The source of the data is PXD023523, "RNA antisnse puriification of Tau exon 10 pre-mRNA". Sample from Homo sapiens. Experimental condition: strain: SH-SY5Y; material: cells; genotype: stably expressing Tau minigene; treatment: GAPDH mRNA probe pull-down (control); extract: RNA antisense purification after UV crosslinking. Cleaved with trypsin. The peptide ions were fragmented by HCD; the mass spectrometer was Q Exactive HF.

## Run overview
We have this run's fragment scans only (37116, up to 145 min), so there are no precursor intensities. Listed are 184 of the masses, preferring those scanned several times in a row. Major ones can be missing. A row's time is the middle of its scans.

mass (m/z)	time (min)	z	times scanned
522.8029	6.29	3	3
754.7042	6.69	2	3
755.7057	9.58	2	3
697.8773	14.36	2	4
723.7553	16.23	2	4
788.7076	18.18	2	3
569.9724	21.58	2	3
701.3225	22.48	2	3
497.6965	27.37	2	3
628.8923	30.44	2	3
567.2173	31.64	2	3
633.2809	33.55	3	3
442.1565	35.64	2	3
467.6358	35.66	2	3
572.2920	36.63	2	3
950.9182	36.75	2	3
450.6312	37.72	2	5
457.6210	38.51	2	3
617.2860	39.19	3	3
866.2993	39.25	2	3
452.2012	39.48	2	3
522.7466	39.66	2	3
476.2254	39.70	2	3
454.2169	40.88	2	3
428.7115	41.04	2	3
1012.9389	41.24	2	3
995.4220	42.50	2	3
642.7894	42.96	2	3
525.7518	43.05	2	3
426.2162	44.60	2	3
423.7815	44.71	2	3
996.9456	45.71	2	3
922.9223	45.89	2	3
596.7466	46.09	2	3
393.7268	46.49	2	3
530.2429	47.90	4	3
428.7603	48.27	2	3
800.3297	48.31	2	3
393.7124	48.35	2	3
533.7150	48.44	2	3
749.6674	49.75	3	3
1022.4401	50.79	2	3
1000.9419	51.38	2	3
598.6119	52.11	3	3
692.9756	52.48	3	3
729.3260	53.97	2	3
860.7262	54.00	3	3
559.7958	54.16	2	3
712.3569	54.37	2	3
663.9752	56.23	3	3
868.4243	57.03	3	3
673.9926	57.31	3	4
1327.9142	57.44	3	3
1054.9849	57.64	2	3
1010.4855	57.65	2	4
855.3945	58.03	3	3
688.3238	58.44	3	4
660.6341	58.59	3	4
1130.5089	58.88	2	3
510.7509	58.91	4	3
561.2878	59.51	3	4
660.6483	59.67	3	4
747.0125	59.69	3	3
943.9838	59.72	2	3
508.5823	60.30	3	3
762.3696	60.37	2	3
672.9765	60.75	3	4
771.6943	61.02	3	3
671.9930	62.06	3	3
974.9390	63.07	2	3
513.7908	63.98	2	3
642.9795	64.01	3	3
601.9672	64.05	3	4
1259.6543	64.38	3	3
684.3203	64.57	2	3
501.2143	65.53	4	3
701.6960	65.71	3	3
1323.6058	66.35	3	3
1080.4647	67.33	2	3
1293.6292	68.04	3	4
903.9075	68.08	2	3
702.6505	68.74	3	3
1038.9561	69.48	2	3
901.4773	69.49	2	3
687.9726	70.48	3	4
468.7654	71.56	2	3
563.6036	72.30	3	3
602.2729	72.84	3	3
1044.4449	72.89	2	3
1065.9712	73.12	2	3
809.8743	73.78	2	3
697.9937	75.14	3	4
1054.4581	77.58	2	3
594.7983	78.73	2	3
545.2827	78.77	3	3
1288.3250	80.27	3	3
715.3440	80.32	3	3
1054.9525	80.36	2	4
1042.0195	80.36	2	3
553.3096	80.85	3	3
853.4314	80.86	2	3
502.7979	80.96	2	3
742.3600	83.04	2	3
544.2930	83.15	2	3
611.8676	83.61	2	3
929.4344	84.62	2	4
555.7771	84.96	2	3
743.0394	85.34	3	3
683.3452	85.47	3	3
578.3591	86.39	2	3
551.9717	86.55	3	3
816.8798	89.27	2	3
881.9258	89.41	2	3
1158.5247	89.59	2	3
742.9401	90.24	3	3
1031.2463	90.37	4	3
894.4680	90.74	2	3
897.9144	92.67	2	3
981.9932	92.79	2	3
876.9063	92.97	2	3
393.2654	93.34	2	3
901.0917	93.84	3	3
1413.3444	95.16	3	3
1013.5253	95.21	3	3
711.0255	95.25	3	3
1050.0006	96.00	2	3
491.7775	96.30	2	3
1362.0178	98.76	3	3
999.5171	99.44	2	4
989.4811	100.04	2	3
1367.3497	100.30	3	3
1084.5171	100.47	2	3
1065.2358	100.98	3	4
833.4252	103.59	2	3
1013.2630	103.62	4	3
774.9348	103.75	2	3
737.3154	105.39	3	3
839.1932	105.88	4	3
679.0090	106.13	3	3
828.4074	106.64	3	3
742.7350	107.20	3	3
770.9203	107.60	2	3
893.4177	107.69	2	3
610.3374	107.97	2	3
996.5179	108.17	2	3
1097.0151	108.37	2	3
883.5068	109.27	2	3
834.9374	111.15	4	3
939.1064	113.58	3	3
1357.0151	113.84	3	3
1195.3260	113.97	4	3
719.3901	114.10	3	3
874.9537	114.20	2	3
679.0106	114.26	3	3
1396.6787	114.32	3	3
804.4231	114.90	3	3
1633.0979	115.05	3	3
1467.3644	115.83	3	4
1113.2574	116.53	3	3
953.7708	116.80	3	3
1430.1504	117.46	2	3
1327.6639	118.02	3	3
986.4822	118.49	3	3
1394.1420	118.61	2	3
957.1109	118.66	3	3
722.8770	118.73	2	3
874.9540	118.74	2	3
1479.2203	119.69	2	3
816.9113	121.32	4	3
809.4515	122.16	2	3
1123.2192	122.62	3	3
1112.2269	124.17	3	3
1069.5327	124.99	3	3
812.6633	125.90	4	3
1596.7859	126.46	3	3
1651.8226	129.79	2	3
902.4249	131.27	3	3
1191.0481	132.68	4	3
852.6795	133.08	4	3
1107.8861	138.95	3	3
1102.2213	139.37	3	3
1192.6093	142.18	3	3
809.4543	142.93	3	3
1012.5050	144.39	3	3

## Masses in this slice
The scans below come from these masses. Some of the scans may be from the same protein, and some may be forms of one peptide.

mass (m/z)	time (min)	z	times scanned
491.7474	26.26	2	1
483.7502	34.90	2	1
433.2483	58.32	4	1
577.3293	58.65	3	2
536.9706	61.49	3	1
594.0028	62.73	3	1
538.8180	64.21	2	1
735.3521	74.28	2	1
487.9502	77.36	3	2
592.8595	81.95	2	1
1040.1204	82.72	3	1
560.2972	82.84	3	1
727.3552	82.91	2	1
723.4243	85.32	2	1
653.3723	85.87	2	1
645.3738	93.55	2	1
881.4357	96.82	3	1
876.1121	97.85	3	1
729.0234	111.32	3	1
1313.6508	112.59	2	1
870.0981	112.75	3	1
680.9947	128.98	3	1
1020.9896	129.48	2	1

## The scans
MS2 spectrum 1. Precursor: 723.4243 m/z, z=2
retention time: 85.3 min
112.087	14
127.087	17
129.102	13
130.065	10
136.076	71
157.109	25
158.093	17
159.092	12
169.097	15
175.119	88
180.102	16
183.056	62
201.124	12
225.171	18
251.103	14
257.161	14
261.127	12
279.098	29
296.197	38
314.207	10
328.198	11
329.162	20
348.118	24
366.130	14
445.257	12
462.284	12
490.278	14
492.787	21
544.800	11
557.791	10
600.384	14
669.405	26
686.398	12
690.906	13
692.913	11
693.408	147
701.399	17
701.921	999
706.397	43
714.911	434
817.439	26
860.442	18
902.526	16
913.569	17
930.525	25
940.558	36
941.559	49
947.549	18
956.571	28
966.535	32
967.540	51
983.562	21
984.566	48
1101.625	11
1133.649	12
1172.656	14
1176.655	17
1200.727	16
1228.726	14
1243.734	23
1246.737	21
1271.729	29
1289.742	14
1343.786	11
Candidate: RIGYPVMIK(carb)AVR (likely)
Fragment assignments: imm. R-NH3 at 112.087, imm. Y at 136.076, y1-H2O at 157.109, y1-NH3 at 158.093, y1 at 175.119, y2-NH3 at 257.161, y3-NH3 at 328.198, a4 at 462.284, b4 at 490.278, b6 at 686.398, parent-NH3^2 at 714.911, b7 at 817.439, a8 at 902.526, b8 at 930.525, y8 at 956.571, b9 at 1101.625, b10 at 1172.656, y10 at 1176.655, a11 at 1243.734, b11 at 1271.729, y11 at 1289.742

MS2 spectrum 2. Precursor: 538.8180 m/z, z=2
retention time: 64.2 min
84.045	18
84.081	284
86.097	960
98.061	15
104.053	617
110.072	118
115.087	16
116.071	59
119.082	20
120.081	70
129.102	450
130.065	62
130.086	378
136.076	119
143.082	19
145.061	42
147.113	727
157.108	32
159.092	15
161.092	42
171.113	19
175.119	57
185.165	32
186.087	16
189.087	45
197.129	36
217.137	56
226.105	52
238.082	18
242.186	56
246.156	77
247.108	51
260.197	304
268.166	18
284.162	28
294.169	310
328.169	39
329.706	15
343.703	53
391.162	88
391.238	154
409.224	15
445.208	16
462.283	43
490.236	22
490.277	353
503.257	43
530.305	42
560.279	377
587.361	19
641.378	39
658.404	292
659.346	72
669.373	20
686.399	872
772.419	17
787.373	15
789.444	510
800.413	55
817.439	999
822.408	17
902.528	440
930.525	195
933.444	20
Candidate: RIGYPVMIK (confident)
Fragment assignments: imm. K-NH3 at 84.081, imm. L/I at 86.097, imm. M at 104.053, y1-H2O at 129.102, y1-NH3 at 130.086, imm. Y at 136.076, y1 at 147.113, internal IG at 171.113, internal PV at 197.129, y2-H2O at 242.186, y2 at 260.197, b5^2 at 294.169, internal PVM at 328.169, b6^2 at 343.703, y3 at 391.238, b7^2 at 409.224, a4 at 462.283, b4 at 490.277, parent-NH3^2 at 530.305, y5 at 587.361, a6 at 658.404, b6-NH3 at 669.373, b6 at 686.399, a7 at 789.444, b7-NH3 at 800.413, b7 at 817.439, a8 at 902.528, b8 at 930.525

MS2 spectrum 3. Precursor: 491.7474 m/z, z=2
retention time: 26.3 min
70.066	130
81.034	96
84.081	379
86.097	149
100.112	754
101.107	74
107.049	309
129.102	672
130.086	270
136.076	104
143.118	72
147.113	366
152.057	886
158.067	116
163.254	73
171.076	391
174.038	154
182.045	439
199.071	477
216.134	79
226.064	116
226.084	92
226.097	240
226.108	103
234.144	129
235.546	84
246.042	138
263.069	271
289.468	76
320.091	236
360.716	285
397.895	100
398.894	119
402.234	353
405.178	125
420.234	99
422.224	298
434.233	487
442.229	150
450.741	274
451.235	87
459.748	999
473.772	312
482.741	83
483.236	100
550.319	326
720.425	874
Candidate: DM(ox)GIKSTSK (confident)
Fragment assignments: imm. K-NH3 at 84.081, imm. L/I at 86.097, imm. K at 101.107, y1-H2O at 129.102, y1-NH3 at 130.086, y1 at 147.113, b2-CH4SO at 199.071, y2-H2O at 216.134, y2 at 234.144, b2 at 263.069, b3 at 320.091, y7^2 at 360.716, y8-CH4SO^2 at 402.234, y4 at 422.224, y8^2 at 434.233, parent-CH4SO^2 at 459.748, parent-H2O^2 at 482.741, parent-NH3^2 at 483.236, y5 at 550.319, y7 at 720.425

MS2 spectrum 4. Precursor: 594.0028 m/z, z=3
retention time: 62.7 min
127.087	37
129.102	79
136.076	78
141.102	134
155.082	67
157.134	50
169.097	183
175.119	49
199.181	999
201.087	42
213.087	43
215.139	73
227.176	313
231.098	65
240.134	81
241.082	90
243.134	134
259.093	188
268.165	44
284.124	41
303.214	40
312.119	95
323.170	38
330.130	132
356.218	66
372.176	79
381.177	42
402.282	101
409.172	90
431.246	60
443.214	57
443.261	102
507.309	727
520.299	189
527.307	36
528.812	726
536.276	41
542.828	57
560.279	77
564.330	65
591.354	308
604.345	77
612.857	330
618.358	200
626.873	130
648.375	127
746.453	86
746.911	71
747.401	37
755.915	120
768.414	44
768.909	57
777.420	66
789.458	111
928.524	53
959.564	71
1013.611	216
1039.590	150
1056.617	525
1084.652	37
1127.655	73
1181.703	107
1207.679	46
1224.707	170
Candidate: IIEEAPAPGIK(carb)SEVRK (probable)
Fragment assignments: internal PG-CO at 127.087, y1-H2O at 129.102, internal AP-CO at 141.102, internal PG at 155.082, internal AP at 169.097, a2 at 199.181, internal EA at 201.087, internal IE-CO at 215.139, b2 at 227.176, internal EE-CO at 231.098, internal APA at 240.134, internal EE-H2O at 241.082, internal IE at 243.134, internal EE at 259.093, internal PGI at 268.165, y2 at 303.214, internal EEA-H2O at 312.119, internal PAPG at 323.170, internal EEA at 330.130, b3 at 356.218, internal IEE at 372.176, y3 at 402.282, internal IEEA at 443.214, y7-NH3^2 at 443.261, y9-NH3^2 at 520.299, y9^2 at 528.812, y10^2 at 564.330, y11-NH3^2 at 604.345, y11^2 at 612.857, y5 at 618.358, y12^2 at 648.375, y14-H2O^2 at 768.414, y14-NH3^2 at 768.909, y14^2 at 777.420, y6 at 789.458, y8 at 959.564, y9-NH3 at 1039.590, y9 at 1056.617, y10 at 1127.655, y11-NH3 at 1207.679, y11 at 1224.707

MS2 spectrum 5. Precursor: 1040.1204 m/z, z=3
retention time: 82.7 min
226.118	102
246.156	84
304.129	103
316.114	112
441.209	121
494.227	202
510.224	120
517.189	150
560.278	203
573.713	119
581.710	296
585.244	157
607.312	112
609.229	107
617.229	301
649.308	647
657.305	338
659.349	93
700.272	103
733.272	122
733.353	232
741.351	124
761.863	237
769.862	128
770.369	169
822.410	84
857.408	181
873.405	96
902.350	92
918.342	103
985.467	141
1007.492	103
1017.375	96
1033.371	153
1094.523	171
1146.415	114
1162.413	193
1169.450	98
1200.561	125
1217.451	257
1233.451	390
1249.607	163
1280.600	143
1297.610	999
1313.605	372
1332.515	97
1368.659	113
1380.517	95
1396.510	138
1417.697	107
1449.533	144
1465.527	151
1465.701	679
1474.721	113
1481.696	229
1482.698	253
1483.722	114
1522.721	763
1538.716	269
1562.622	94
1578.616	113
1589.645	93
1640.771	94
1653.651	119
Candidate: NSM(ox)HVDM(ox)ADEAYSIGPAPSQQSYLSMEK (confident)
Fragment assignments: internal GPA at 226.118, internal ADE at 316.114, internal PSQQ at 441.209, y4 at 494.227, b9^2 at 517.189, b10^2 at 581.710, b5 at 585.244, y5 at 607.312, b11^2 at 617.229, y11^2 at 649.308, b6 at 700.272, b13-H2O^2 at 733.272, y13^2 at 733.353, y14^2 at 761.863, y6 at 770.369, y7 at 857.408, b8 at 918.342, y8 at 985.467, b9 at 1033.371, b10 at 1162.413, b11-CH4SO at 1169.450, y10 at 1200.561, b11 at 1233.451, y11 at 1297.610, b12-CH4SO at 1332.515, b12 at 1396.510, b13-H2O at 1465.527, y13 at 1465.701, y14 at 1522.721, b14-H2O at 1578.616, b15-CH4SO at 1589.645, b15 at 1653.651

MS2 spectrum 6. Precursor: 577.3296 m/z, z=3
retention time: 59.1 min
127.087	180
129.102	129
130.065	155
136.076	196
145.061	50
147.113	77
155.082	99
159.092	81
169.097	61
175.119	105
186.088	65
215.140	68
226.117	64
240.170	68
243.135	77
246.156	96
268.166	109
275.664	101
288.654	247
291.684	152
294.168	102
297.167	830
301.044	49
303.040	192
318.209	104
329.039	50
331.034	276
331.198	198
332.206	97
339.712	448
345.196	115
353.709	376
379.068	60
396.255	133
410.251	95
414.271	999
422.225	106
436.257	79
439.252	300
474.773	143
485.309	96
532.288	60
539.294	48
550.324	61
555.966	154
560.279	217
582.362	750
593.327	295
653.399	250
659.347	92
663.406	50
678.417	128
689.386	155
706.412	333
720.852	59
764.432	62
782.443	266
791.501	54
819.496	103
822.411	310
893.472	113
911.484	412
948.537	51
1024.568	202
Candidate: RHQK(carb)IIEEAPAPGIK (probable)
Fragment assignments: internal PG-CO at 127.087, y1-H2O at 129.102, y1 at 147.113, internal PG at 155.082, internal AP at 169.097, internal IE-CO at 215.140, internal APG at 226.117, internal IE at 243.135, internal PGI at 268.166, b4-NH3^2 at 288.654, y6^2 at 291.684, b2 at 294.168, b4^2 at 297.167, b5-NH3^2 at 345.196, b5^2 at 353.709, b6^2 at 410.251, y4 at 414.271, b3 at 422.225, internal PAPGI at 436.257, b7^2 at 474.773, y5 at 485.309, b8^2 at 539.294, y6 at 582.362, b4 at 593.327, y7 at 653.399, a5 at 678.417, b5-NH3 at 689.386, b5 at 706.412, y8-H2O at 764.432, y8 at 782.443, a6 at 791.501, b6 at 819.496, y9-H2O at 893.472, y9 at 911.484, b7 at 948.537, y10 at 1024.568

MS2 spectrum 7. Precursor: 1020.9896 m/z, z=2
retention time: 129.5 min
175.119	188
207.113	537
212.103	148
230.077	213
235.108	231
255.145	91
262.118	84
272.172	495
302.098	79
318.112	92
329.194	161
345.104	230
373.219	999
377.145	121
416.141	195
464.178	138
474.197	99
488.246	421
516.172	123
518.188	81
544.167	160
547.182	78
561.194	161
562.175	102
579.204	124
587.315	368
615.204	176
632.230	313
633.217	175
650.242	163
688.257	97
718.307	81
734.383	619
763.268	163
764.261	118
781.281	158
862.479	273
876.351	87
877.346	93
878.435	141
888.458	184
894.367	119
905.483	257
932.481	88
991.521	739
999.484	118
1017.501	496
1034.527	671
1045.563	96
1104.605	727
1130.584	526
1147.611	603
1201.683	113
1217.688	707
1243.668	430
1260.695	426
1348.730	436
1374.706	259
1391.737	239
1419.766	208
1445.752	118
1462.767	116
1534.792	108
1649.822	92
Candidate: SFNDDAMLIEK(carb)FVDTPR (probable)
Fragment assignments: y1 at 175.119, a2 at 207.113, internal ND at 230.077, b2 at 235.108, y2-NH3 at 255.145, internal FN at 262.118, y2 at 272.172, internal DDA at 302.098, internal DAM at 318.112, internal NDD at 345.104, y3 at 373.219, internal FND at 377.145, internal NDDA at 416.141, b4 at 464.178, y4 at 488.246, b5-H2O at 561.194, b5-NH3 at 562.175, b5 at 579.204, y5 at 587.315, b6-H2O at 632.230, b6-NH3 at 633.217, b6 at 650.242, y6 at 734.383, b7-H2O at 763.268, b7-NH3 at 764.261, b7 at 781.281, b8-H2O at 876.351, b8-NH3 at 877.346, y7-NH3 at 888.458, b8 at 894.367, y7 at 905.483, y8-NH3 at 1017.501, y8 at 1034.527, y9-NH3 at 1130.584, y9 at 1147.611, y10-NH3 at 1243.668, y10 at 1260.695, y11-NH3 at 1374.706, y11 at 1391.737, y12-NH3 at 1445.752, y12 at 1462.767

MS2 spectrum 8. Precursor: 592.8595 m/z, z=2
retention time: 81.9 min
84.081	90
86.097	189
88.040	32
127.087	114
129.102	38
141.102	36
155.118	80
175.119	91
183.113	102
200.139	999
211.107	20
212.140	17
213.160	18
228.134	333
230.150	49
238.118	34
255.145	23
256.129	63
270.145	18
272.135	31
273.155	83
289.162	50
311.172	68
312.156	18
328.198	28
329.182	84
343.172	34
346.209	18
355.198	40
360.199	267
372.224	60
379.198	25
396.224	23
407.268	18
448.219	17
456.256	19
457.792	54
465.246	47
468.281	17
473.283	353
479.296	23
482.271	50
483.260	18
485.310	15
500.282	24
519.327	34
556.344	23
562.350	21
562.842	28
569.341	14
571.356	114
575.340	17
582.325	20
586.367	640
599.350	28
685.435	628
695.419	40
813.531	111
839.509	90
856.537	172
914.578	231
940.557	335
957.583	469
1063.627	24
Candidate: NITK(carb)VLIANR (probable)
Fragment assignments: imm. L/I at 86.097, y1 at 175.119, a2 at 200.139, b2-NH3 at 211.107, internal VL at 213.160, b2 at 228.134, internal TK(carb)-H2O at 255.145, y2-NH3 at 272.135, internal TK(carb) at 273.155, y2 at 289.162, b3-H2O at 311.172, b3-NH3 at 312.156, b3 at 329.182, y3-NH3 at 343.172, y3 at 360.199, internal TK(carb)V at 372.224, y4-NH3 at 456.256, y4 at 473.283, y8^2 at 479.296, b4-H2O at 482.271, b4-NH3 at 483.260, internal ITK(carb)V at 485.310, b4 at 500.282, y5-NH3 at 569.341, a5 at 571.356, b5-NH3 at 582.325, y5 at 586.367, b5 at 599.350, y6 at 685.435, y7-NH3 at 839.509, y7 at 856.537, y8-NH3 at 940.557, y8 at 957.583

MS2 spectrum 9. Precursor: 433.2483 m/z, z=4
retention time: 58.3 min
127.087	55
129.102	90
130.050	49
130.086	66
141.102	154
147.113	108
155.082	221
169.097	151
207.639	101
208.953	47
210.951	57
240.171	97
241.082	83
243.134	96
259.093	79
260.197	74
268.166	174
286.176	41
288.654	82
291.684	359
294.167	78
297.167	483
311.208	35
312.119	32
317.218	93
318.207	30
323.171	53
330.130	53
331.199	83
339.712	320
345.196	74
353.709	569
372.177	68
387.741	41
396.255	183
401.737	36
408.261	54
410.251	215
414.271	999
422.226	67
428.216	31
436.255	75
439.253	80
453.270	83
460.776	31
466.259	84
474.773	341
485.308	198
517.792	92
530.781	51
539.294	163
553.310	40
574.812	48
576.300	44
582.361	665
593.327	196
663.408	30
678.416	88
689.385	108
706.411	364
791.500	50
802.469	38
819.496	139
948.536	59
The same neutral mass as scan 6, at another charge. Shared peaks include scan 6's b7, b7^2, b8^2, y1, y4, y5, y6 and y6^2.
Candidate: RHQK(carb)IIEEAPAPGIK (probable)
Fragment assignments: internal PG-CO at 127.087, y1-H2O at 129.102, y1-NH3 at 130.086, internal AP-CO at 141.102, y1 at 147.113, internal PG at 155.082, internal AP at 169.097, y4^2 at 207.639, internal EE-H2O at 241.082, internal IE at 243.134, internal EE at 259.093, y2 at 260.197, internal PGI at 268.166, b4-NH3^2 at 288.654, y6^2 at 291.684, b2 at 294.167, b4^2 at 297.167, internal EEA-H2O at 312.119, y3 at 317.218, internal PAPG at 323.171, internal EEA at 330.130, b5-NH3^2 at 345.196, b5^2 at 353.709, internal IEE at 372.177, b6-NH3^2 at 401.737, b6^2 at 410.251, y4 at 414.271, b3 at 422.226, internal PAPGI at 436.255, b7-NH3^2 at 466.259, b7^2 at 474.773, y5 at 485.308, b8-NH3^2 at 530.781, b8^2 at 539.294, b9^2 at 574.812, b4-NH3 at 576.300, y6 at 582.361, b4 at 593.327, a5 at 678.416, b5-NH3 at 689.385, b5 at 706.411, a6 at 791.500, b6-NH3 at 802.469, b6 at 819.496, b7 at 948.536

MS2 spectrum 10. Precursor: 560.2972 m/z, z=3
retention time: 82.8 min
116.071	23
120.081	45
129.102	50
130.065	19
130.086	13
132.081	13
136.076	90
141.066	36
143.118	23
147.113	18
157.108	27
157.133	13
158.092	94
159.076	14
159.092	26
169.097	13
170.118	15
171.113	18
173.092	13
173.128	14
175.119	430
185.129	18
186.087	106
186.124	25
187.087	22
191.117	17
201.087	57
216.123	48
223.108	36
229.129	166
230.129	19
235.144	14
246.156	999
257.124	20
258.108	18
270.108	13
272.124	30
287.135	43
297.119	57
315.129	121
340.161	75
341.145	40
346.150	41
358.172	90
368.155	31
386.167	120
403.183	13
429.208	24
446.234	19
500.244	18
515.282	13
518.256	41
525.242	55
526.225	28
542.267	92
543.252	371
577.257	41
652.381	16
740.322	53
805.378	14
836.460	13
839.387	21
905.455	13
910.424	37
Candidate: K(carb)LGVQTVAVYSEADR (possible)
Fragment assignments: imm. Y at 136.076, y1-H2O at 157.108, y1-NH3 at 158.092, y1 at 175.119, y5 at 577.257, b6-H2O at 652.381, y6 at 740.322, y7 at 839.387, y8 at 910.424

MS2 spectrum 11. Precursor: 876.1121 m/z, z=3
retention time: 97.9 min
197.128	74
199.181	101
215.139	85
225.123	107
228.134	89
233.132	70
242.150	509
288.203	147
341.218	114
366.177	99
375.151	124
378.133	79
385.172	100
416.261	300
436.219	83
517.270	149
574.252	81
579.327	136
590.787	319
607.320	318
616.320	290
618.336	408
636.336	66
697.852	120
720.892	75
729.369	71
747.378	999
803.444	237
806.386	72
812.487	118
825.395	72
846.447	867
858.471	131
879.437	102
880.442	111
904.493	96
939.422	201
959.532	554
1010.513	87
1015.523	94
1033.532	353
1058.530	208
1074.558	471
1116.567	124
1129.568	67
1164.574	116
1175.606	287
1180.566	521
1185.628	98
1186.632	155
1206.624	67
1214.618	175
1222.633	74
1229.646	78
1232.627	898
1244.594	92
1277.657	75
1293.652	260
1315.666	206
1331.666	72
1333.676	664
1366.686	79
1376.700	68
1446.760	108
Candidate: LQVEHPVTEM(ox)ITGTDLVEW(ox)QLR (probable)
Fragment assignments: internal PV at 197.128, internal IT at 215.139, b2-NH3 at 225.123, internal QV at 228.134, b2 at 242.150, y2 at 288.203, b3 at 341.218, internal VEH at 366.177, internal TGTD at 375.151, internal TEM(ox) at 378.133, y3 at 416.261, b9^2 at 517.270, internal PVTEM(ox) at 574.252, a5 at 579.327, b10^2 at 590.787, b5 at 607.320, y4 at 618.336, b12^2 at 697.852, y5-H2O at 729.369, y5 at 747.378, b7 at 803.444, b15-H2O^2 at 825.395, y6 at 846.447, b8 at 904.493, y7 at 959.532, y17^2 at 1010.513, b9-H2O at 1015.523, b9 at 1033.532, y8 at 1074.558, b10-CH4SO at 1116.567, y9 at 1175.606, b10 at 1180.566, y10-H2O at 1214.618, b11-CH4SO at 1229.646, y10 at 1232.627, b11 at 1293.652, y11-H2O at 1315.666, y11 at 1333.676, b12-H2O at 1376.700, y12 at 1446.760

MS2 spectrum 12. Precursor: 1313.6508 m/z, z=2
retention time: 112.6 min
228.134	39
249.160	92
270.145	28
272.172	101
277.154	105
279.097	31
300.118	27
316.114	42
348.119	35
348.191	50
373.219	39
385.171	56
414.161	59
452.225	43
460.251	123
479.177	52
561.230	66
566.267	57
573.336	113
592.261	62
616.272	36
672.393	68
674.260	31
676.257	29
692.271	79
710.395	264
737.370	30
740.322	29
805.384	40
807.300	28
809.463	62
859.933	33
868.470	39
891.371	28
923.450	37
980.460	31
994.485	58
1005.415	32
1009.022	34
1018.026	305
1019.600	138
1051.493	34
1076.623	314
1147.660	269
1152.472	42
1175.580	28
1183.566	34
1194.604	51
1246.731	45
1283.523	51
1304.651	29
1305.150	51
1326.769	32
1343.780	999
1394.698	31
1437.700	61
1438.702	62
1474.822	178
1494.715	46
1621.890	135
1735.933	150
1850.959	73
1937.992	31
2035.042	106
Candidate: IYAEDPSN(deam)NFMPVAGPLVHLSTPR (confident)
Fragment assignments: internal VAG at 228.134, a2 at 249.160, y2 at 272.172, b2 at 277.154, internal DPS at 300.118, internal AED at 316.114, b3 at 348.191, y3 at 373.219, internal PSN(deam)N at 414.161, y4 at 460.251, internal YAED at 479.177, internal PSN(deam)NF at 561.230, y5 at 573.336, b5 at 592.261, y13^2 at 672.393, internal PSN(deam)NFM at 692.271, y6 at 710.395, y7 at 809.463, y16^2 at 868.470, b8 at 891.371, b9 at 1005.415, y19-H2O^2 at 1009.022, y19^2 at 1018.026, y9 at 1019.600, y10 at 1076.623, y11 at 1147.660, y22^2 at 1175.580, y12 at 1246.731, b11 at 1283.523, parent-H2O^2 at 1304.651, parent-NH3^2 at 1305.150, y13 at 1343.780, y14 at 1474.822, y15 at 1621.890, y16 at 1735.933, y17 at 1850.959, y18 at 1937.992, y19 at 2035.042

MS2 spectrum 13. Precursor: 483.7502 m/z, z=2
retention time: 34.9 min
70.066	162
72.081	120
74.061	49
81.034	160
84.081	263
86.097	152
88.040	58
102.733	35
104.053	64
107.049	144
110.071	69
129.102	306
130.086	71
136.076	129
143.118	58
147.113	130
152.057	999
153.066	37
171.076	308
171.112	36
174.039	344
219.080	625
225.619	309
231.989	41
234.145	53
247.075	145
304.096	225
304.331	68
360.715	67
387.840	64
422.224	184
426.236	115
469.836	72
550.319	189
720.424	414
Compared with scan 3, this peptide measures about 15.99 Da lighter. Recurring here: scan 3's y1, y2, y4, y5, y7 and y7^2. Moved by the same mass, divided by the ion's charge: that scan's b2 to 247.075, b3 to 304.096, y8^2 to 426.236.
Candidate: DMGIKSTSK (confident)
Fragment assignments: imm. T at 74.061, imm. K-NH3 at 84.081, imm. L/I at 86.097, a1 at 88.040, imm. M at 104.053, y1-H2O at 129.102, y1-NH3 at 130.086, y1 at 147.113, a2 at 219.080, y2 at 234.145, b2 at 247.075, b3 at 304.096, y7^2 at 360.715, y4 at 422.224, y8^2 at 426.236, y5 at 550.319, y7 at 720.424

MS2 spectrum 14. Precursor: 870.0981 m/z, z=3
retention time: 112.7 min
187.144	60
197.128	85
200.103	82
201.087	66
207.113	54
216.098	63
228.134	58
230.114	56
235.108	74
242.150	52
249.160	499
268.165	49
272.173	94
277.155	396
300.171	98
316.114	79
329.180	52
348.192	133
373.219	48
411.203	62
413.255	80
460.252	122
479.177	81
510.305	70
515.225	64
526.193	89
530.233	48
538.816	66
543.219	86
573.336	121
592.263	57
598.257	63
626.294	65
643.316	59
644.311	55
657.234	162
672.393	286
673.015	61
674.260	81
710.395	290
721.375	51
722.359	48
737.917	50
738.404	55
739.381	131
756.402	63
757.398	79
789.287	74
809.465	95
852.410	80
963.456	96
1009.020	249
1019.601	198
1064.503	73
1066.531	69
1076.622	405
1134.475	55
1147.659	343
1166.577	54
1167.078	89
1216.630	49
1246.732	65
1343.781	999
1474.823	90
Candidate: IYAEDPSN(-nh3)NFMPVAGPLVHLSTPR (unlikely); alternatively IYAEDPSNN(-nh3)FMPVAGPLVHLSTPR (unlikely)
Same sequence; the site is what is uncertain.
Fragment assignments, assuming the first: internal PV at 197.128, internal AE at 201.087, internal YA-CO at 207.113, internal VAG at 228.134, internal YA at 235.108, a2 at 249.160, internal PVA at 268.165, y2 at 272.173, b2 at 277.155, internal AED at 316.114, b3 at 348.192, y3 at 373.219, y4 at 460.252, internal YAED at 479.177, y9^2 at 510.305, y10^2 at 538.816, internal PSN(-nh3)NF at 543.219, y5 at 573.336, b5 at 592.263, y13^2 at 672.393, internal PSN(-nh3)NFM at 674.260, y6 at 710.395, y14^2 at 737.917, y7 at 809.465, y19^2 at 1009.020, y9 at 1019.601, y20^2 at 1066.531, y10 at 1076.622, b10 at 1134.475, y11 at 1147.659, y22^2 at 1166.577, y22^2+i at 1167.078, y12 at 1246.732, y13 at 1343.781, y14 at 1474.823

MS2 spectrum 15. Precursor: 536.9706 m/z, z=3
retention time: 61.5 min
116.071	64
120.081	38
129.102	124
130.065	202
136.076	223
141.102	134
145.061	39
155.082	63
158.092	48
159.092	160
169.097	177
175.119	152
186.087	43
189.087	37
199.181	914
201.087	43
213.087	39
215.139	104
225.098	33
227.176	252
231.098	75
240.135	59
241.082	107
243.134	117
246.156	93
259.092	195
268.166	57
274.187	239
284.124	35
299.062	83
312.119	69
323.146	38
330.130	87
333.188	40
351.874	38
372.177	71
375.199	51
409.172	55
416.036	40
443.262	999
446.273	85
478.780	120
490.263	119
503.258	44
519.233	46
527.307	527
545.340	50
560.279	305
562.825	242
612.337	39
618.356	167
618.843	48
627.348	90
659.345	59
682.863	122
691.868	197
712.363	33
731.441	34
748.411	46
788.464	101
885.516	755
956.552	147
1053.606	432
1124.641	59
Against scan 4, this peptide measures about 171.10 Da lighter. Shared peaks include that scan's b2. Moved by the same mass, divided by the ion's charge: scan 4's y6 to 618.356 (y5 here), y8 to 788.464 (y7 here), y9 to 885.516 (y8 here), y9^2 to 443.262 (y8^2 here), y10 to 956.552 (y9 here).
Candidate: IIEEAPAPGIKSEVR (confident)
Fragment assignments: internal AP-CO at 141.102, internal PG at 155.082, y1-NH3 at 158.092, internal AP at 169.097, y1 at 175.119, a2 at 199.181, internal EA at 201.087, internal IE-CO at 215.139, b2 at 227.176, internal EE-CO at 231.098, internal APA at 240.135, internal EE-H2O at 241.082, internal IE at 243.134, internal EE at 259.092, internal PGI at 268.166, y2 at 274.187, internal EEA-H2O at 312.119, internal EEA at 330.130, internal IEE at 372.177, y8^2 at 443.262, y9^2 at 478.780, y4 at 490.263, y10^2 at 527.307, y11^2 at 562.825, internal PGIKSE at 612.337, y5 at 618.356, y12^2 at 627.348, y13-H2O^2 at 682.863, y13^2 at 691.868, y6 at 731.441, y14^2 at 748.411, y7 at 788.464, y8 at 885.516, y9 at 956.552, y10 at 1053.606, y11 at 1124.641

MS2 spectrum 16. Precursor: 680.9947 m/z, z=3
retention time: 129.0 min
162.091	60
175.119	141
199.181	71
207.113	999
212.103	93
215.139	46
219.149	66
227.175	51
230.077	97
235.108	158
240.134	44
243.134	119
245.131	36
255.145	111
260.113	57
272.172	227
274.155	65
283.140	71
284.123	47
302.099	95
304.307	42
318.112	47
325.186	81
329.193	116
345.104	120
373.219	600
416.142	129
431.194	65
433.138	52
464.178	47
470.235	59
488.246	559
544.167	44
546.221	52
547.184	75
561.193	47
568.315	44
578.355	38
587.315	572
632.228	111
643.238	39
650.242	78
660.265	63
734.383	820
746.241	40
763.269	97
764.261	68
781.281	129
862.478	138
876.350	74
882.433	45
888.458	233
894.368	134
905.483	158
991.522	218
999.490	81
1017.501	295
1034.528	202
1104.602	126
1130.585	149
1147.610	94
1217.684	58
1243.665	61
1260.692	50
Same neutral mass as scan 7, in a different charge state and at about the same time. Recurring here: scan 7's y3, y4, y5, y6, y7, y8, y9 and y10.
Candidate: SFNDDAMLIEK(carb)FVDTPR (probable)
Fragment assignments: y1 at 175.119, internal LI-CO at 199.181, a2 at 207.113, internal IE-CO at 215.139, internal LI at 227.175, internal ND at 230.077, b2 at 235.108, internal IE at 243.134, internal ML at 245.131, y2-NH3 at 255.145, y2 at 272.172, internal DDA at 302.099, internal DAM at 318.112, internal NDD at 345.104, y3 at 373.219, internal NDDA at 416.142, internal DAML at 431.194, internal DDAM at 433.138, b4 at 464.178, y4-H2O at 470.235, y4 at 488.246, b5-H2O at 561.193, y5 at 587.315, b6-H2O at 632.228, b6 at 650.242, y6 at 734.383, b7-H2O at 763.269, b7-NH3 at 764.261, b7 at 781.281, b8-H2O at 876.350, y7-NH3 at 888.458, b8 at 894.368, y7 at 905.483, y8-NH3 at 1017.501, y8 at 1034.528, y9-NH3 at 1130.585, y9 at 1147.610, y10-NH3 at 1243.665, y10 at 1260.692

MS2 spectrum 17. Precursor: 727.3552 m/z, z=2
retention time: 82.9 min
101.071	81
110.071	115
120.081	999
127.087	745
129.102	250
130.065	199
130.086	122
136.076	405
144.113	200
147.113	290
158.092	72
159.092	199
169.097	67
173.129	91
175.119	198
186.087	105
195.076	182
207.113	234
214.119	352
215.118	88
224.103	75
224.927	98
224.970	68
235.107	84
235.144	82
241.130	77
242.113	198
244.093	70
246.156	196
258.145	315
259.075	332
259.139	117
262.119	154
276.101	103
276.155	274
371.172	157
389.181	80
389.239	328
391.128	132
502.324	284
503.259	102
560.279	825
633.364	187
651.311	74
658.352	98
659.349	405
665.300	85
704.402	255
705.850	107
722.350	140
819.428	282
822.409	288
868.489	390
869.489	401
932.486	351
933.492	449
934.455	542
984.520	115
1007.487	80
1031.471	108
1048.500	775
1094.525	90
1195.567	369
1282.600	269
Candidate: K(carb)SFNDDAMLIEK (probable)
Fragment assignments: imm. F at 120.081, y1-H2O at 129.102, y1-NH3 at 130.086, a1 at 144.113, y1 at 147.113, internal SF-CO at 207.113, internal SF at 235.107, b2-H2O at 241.130, b2-NH3 at 242.113, y2-H2O at 258.145, b2 at 259.139, internal FN at 262.119, y2 at 276.155, b3-NH3 at 389.181, y3 at 389.239, y4 at 502.324, y5 at 633.364, y6 at 704.402, y7 at 819.428, y8 at 934.455, y9-NH3 at 1031.471, y9 at 1048.500, y10 at 1195.567, y11 at 1282.600

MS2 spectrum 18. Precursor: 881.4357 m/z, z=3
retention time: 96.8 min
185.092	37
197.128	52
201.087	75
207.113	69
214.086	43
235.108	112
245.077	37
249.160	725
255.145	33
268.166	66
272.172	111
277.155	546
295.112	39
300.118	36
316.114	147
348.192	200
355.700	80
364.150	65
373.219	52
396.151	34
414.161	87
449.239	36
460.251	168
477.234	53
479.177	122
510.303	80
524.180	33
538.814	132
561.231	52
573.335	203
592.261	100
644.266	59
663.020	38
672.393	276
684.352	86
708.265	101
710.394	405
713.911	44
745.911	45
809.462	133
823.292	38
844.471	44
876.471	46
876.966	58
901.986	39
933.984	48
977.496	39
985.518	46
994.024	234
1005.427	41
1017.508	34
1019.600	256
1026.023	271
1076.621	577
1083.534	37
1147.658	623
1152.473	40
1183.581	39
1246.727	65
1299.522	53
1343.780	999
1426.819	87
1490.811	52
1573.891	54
Against scan 12, the neutral mass is about 16.00 Da heavier. Shared peaks include that scan's y6, y7, y9, y10, y11, y12, y13 and y13^2. Moved by the same mass, divided by the ion's charge: scan 12's b11 to 1299.522, y14 to 1490.811, y16^2 to 876.471, y19^2 to 1026.023, y22^2 to 1183.581.
Candidate: IYAEDPSN(deam)NFM(ox)PVAGPLVHLSTPR (likely); alternatively IYAEDPSNN(deam)FM(ox)PVAGPLVHLSTPR (unlikely)
Same sequence; the site is what is uncertain.
Fragment assignments, assuming the first: internal PS at 185.092, internal PV at 197.128, internal AE at 201.087, internal YA-CO at 207.113, internal YA at 235.108, internal ED at 245.077, a2 at 249.160, y2-NH3 at 255.145, internal PVA at 268.166, y2 at 272.172, b2 at 277.155, internal FM(ox) at 295.112, internal DPS at 300.118, internal AED at 316.114, b3 at 348.192, y6^2 at 355.700, internal YAE at 364.150, y3 at 373.219, internal PSN(deam)N at 414.161, a4 at 449.239, y4 at 460.251, b4 at 477.234, internal YAED at 479.177, y9^2 at 510.303, internal N(deam)NFM(ox) at 524.180, y10^2 at 538.814, internal PSN(deam)NF at 561.231, y5 at 573.335, b5 at 592.261, y13^2 at 672.393, internal PSN(deam)NFM(ox) at 708.265, y6 at 710.394, y14-CH4SO^2 at 713.911, y14^2 at 745.911, y7 at 809.462, y16-CH4SO^2 at 844.471, y16^2 at 876.471, y16^2+i at 876.966, y17-CH4SO^2 at 901.986, y17^2 at 933.984, y18^2 at 977.496, y19-CH4SO^2 at 994.024, y19-NH3^2 at 1017.508, y9 at 1019.600, y19^2 at 1026.023, y10 at 1076.621, y20^2 at 1083.534, y11 at 1147.658, y22^2 at 1183.581, y12 at 1246.727, b11 at 1299.522, y13 at 1343.780, y14-CH4SO at 1426.819, y14 at 1490.811, y15-CH4SO at 1573.891

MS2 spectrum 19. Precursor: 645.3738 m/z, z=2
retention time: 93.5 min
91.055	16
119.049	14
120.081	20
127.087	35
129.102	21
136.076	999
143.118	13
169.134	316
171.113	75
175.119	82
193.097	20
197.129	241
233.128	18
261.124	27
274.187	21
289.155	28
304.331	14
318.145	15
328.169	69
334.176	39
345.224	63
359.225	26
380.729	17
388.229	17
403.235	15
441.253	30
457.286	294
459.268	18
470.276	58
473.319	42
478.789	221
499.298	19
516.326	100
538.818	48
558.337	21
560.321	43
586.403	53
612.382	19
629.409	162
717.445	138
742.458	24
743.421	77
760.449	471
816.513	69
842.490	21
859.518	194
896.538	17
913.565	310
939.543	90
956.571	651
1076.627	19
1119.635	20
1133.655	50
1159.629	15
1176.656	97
Candidate: IGYPVMIK(carb)AVR (probable)
Fragment assignments: imm. Y at 136.076, a2 at 143.118, internal PV-CO at 169.134, b2 at 171.113, y1 at 175.119, internal PV at 197.129, internal YP-CO at 233.128, internal YP at 261.124, y2 at 274.187, internal GYP at 318.145, internal PVM at 328.169, b3 at 334.176, y3 at 345.224, y6^2 at 380.729, internal PVMI at 441.253, y8-NH3^2 at 470.276, y8^2 at 478.789, y4-NH3 at 499.298, y4 at 516.326, y9^2 at 560.321, y5-NH3 at 612.382, y5 at 629.409, y6-NH3 at 743.421, y6 at 760.449, y7-NH3 at 842.490, y7 at 859.518, y8-NH3 at 939.543, y8 at 956.571, y9 at 1119.635, y10-NH3 at 1159.629, y10 at 1176.656

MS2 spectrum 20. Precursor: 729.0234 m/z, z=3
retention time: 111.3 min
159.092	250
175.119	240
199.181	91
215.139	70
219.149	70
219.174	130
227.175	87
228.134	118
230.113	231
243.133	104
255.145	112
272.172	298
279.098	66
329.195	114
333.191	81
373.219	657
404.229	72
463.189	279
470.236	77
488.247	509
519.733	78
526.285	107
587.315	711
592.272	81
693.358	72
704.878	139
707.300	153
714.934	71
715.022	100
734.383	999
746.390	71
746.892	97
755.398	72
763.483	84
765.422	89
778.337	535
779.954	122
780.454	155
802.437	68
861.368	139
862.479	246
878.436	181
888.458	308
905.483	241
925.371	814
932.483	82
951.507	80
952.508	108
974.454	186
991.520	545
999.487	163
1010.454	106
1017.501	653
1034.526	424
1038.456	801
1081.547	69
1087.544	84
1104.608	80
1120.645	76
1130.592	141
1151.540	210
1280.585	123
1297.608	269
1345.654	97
Compared with scan 7, the neutral mass is about 144.08 Da heavier. Shared peaks include that scan's y1, y2, y3, y4, y5, y6, y7 and y8. Shifted by that mass: scan 7's b7 to 925.371 (b8 here), b8 to 1038.456 (b9 here).
Candidate: KSFNDDAM(ox)LIEK(carb)FVDTPR (probable)
Fragment assignments: y1 at 175.119, internal LI-CO at 199.181, internal IE-CO at 215.139, internal LI at 227.175, internal IE at 243.133, y2-NH3 at 255.145, y2 at 272.172, y3 at 373.219, b8^2 at 463.189, y4-H2O at 470.236, y4 at 488.247, b9^2 at 519.733, y5 at 587.315, b5 at 592.272, b6 at 707.300, y6 at 734.383, b7 at 778.337, b8-CH4SO at 861.368, y7-NH3 at 888.458, y7 at 905.483, b8 at 925.371, b9-CH4SO at 974.454, a9 at 1010.454, y8-NH3 at 1017.501, y8 at 1034.526, b9 at 1038.456, b10-CH4SO at 1087.544, y9-NH3 at 1130.592, b10 at 1151.540, b11 at 1280.585

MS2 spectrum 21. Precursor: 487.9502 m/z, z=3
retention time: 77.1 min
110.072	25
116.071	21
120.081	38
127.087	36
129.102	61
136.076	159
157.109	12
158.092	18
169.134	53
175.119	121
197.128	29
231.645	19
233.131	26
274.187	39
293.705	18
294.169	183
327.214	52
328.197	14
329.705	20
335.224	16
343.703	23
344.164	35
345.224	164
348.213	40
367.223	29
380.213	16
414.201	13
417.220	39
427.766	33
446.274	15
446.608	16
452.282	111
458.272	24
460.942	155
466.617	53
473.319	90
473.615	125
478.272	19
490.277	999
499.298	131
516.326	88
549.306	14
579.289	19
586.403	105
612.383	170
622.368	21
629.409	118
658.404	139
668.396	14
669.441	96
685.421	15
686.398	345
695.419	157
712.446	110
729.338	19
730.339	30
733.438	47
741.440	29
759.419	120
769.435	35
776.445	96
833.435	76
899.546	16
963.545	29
Relative to scan 19, the neutral mass is about 172.10 Da heavier. Shared peaks include that scan's y1, y2, y3, y4 and y5.
Candidate: RIGYPVM(ox)IK(carb)AVR (probable)
Fragment assignments: b2-NH3^2 at 127.087, imm. Y at 136.076, y1-H2O at 157.109, y1-NH3 at 158.092, internal PV-CO at 169.134, y1 at 175.119, internal PV at 197.128, y2 at 274.187, b5^2 at 294.169, b3 at 327.214, y3-NH3 at 328.197, b6^2 at 343.703, internal PVM(ox) at 344.164, y3 at 345.224, y6-NH3^2 at 380.213, b7^2 at 417.220, parent-CH4SO^3 at 466.617, y8-NH3^2 at 478.272, b4 at 490.277, y4-NH3 at 499.298, y4 at 516.326, y5-NH3 at 612.383, y5 at 629.409, a6 at 658.404, b6 at 686.398, y6-CH4SO at 712.446, y6-NH3 at 759.419, b7-CH4SO at 769.435, y6 at 776.445, b7 at 833.435

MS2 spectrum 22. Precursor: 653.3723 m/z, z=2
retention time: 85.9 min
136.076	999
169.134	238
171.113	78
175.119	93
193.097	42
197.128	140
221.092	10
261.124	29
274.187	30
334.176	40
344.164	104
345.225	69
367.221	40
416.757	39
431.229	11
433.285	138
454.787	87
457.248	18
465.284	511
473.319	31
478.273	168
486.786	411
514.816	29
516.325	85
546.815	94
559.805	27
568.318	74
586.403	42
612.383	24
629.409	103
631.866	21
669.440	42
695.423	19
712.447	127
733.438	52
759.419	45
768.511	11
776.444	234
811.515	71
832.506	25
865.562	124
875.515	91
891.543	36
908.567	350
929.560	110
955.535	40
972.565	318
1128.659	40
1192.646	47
Compared with scan 19, the neutral mass is about 16.00 Da heavier. Recurring here: scan 19's b2, b3, y1, y2, y3, y4 and y5. Shifted by that mass, divided by the ion's charge: scan 19's y6 to 776.444, y7 to 875.515, y8 to 972.565, y8^2 to 486.786, y9^2 to 568.318.
Candidate: IGYPVM(ox)IK(carb)AVR (probable)
Fragment assignments: imm. Y at 136.076, internal PV-CO at 169.134, b2 at 171.113, y1 at 175.119, internal GY-CO at 193.097, internal PV at 197.128, internal GY at 221.092, internal YP at 261.124, y2 at 274.187, b3 at 334.176, internal PVM(ox) at 344.164, y3 at 345.225, b4 at 431.229, y8-CH4SO^2 at 454.787, internal PVM(ox)I at 457.248, y8-NH3^2 at 478.273, y8^2 at 486.786, y4 at 516.325, y9-NH3^2 at 559.805, y9^2 at 568.318, y5-NH3 at 612.383, y5 at 629.409, y6-CH4SO at 712.447, y6-NH3 at 759.419, y6 at 776.444, y7-CH4SO at 811.515, y7 at 875.515, y8-CH4SO at 908.567, y8-NH3 at 955.535, y8 at 972.565, y10-CH4SO at 1128.659, y10 at 1192.646

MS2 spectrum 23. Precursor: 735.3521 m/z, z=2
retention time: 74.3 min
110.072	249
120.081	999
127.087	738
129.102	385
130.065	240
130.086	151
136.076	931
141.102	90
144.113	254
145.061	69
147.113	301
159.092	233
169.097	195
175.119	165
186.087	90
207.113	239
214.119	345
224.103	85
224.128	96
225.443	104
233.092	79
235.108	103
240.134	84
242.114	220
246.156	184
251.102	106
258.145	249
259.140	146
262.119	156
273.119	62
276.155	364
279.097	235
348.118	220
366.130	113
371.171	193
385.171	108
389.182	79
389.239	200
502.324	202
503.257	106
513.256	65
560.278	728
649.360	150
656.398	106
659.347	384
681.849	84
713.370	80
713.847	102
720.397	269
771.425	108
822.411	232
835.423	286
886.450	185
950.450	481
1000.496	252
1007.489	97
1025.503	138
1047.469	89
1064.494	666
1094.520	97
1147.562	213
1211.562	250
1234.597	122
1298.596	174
Compared with scan 17, the neutral mass is about 15.99 Da heavier. Recurring here: scan 17's b2, y1, y2, y3 and y4. Shifted by that mass: that scan's y5 to 649.360, y6 to 720.397, y7 to 835.423, y8 to 950.450, y9 to 1064.494.
Candidate: K(carb)SFNDDAM(ox)LIEK (probable); alternatively (carb)-KSFNDDAM(ox)LIEK (unlikely)
Same sequence; the site is what is uncertain.
Fragment assignments, assuming the first: imm. F at 120.081, y1-H2O at 129.102, y1-NH3 at 130.086, a1 at 144.113, y1 at 147.113, b2-NH3 at 242.114, y2-H2O at 258.145, b2 at 259.140, y2 at 276.155, b3-NH3 at 389.182, y3 at 389.239, y4 at 502.324, internal M(ox)LIE at 503.257, y5 at 649.360, y6-CH4SO at 656.398, y6 at 720.397, y7-CH4SO at 771.425, y7 at 835.423, y8-CH4SO at 886.450, y8 at 950.450, y9-CH4SO at 1000.496, y9-NH3 at 1047.469, y9 at 1064.494, y10-CH4SO at 1147.562, y10 at 1211.562, y11-CH4SO at 1234.597, y11 at 1298.596

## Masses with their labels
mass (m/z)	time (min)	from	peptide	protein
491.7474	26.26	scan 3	DM(ox)GIKSTSK	MCCC1
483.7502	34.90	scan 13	DMGIKSTSK	MCCC1
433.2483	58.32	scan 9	RHQK(carb)IIEEAPAPGIK	MCCC1
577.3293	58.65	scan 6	RHQK(carb)IIEEAPAPGIK	MCCC1
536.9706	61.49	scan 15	IIEEAPAPGIKSEVR	MCCC1
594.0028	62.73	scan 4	IIEEAPAPGIK(carb)SEVRK	MCCC1
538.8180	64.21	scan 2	RIGYPVMIK	MCCC1
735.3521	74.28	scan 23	K(carb)SFNDDAM(ox)LIEK (site uncertain)	MCCC1
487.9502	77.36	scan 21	RIGYPVM(ox)IK(carb)AVR	MCCC1
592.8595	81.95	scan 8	NITK(carb)VLIANR	MCCC1
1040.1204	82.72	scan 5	NSM(ox)HVDM(ox)ADEAYSIGPAPSQQSYLSMEK	MCCC1
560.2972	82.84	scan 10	K(carb)LGVQTVAVYSEADR (only a guess)	MCCC1, if the peptide is right
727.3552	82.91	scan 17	K(carb)SFNDDAMLIEK	MCCC1
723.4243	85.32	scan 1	RIGYPVMIK(carb)AVR (uncertain)	MCCC1, if the peptide is right
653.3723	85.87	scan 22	IGYPVM(ox)IK(carb)AVR	MCCC1
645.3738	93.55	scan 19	IGYPVMIK(carb)AVR	MCCC1
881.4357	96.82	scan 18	IYAEDPSN(deam)NFM(ox)PVAGPLVHLSTPR (site uncertain)	MCCC1
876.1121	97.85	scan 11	LQVEHPVTEM(ox)ITGTDLVEW(ox)QLR	MCCC1
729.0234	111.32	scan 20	KSFNDDAM(ox)LIEK(carb)FVDTPR	MCCC1
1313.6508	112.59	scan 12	IYAEDPSN(deam)NFMPVAGPLVHLSTPR	MCCC1
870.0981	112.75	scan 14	IYAEDPSN(-nh3)NFMPVAGPLVHLSTPR (only a guess)	MCCC1, if the peptide is right
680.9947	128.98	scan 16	SFNDDAMLIEK(carb)FVDTPR	MCCC1
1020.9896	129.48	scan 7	SFNDDAMLIEK(carb)FVDTPR	MCCC1

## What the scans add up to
- Scans 2, 3, 4, 5, 6, 7, 8, 9, 11, 12, 13, 15, 16, 17, 18, 19, 20, 21, 22 and 23: 14 peptides of Methylcrotonoyl-CoA carboxylase subunit alpha, mitochondrial (MCCC1, Q96RQ3). These scans cover residues 48-57, 85-112, 159-167, 197-208, 237-254, 281-300, 340-361 and 386-409 of its 725 residues. Scans 1, 10 and 14 may belong here too.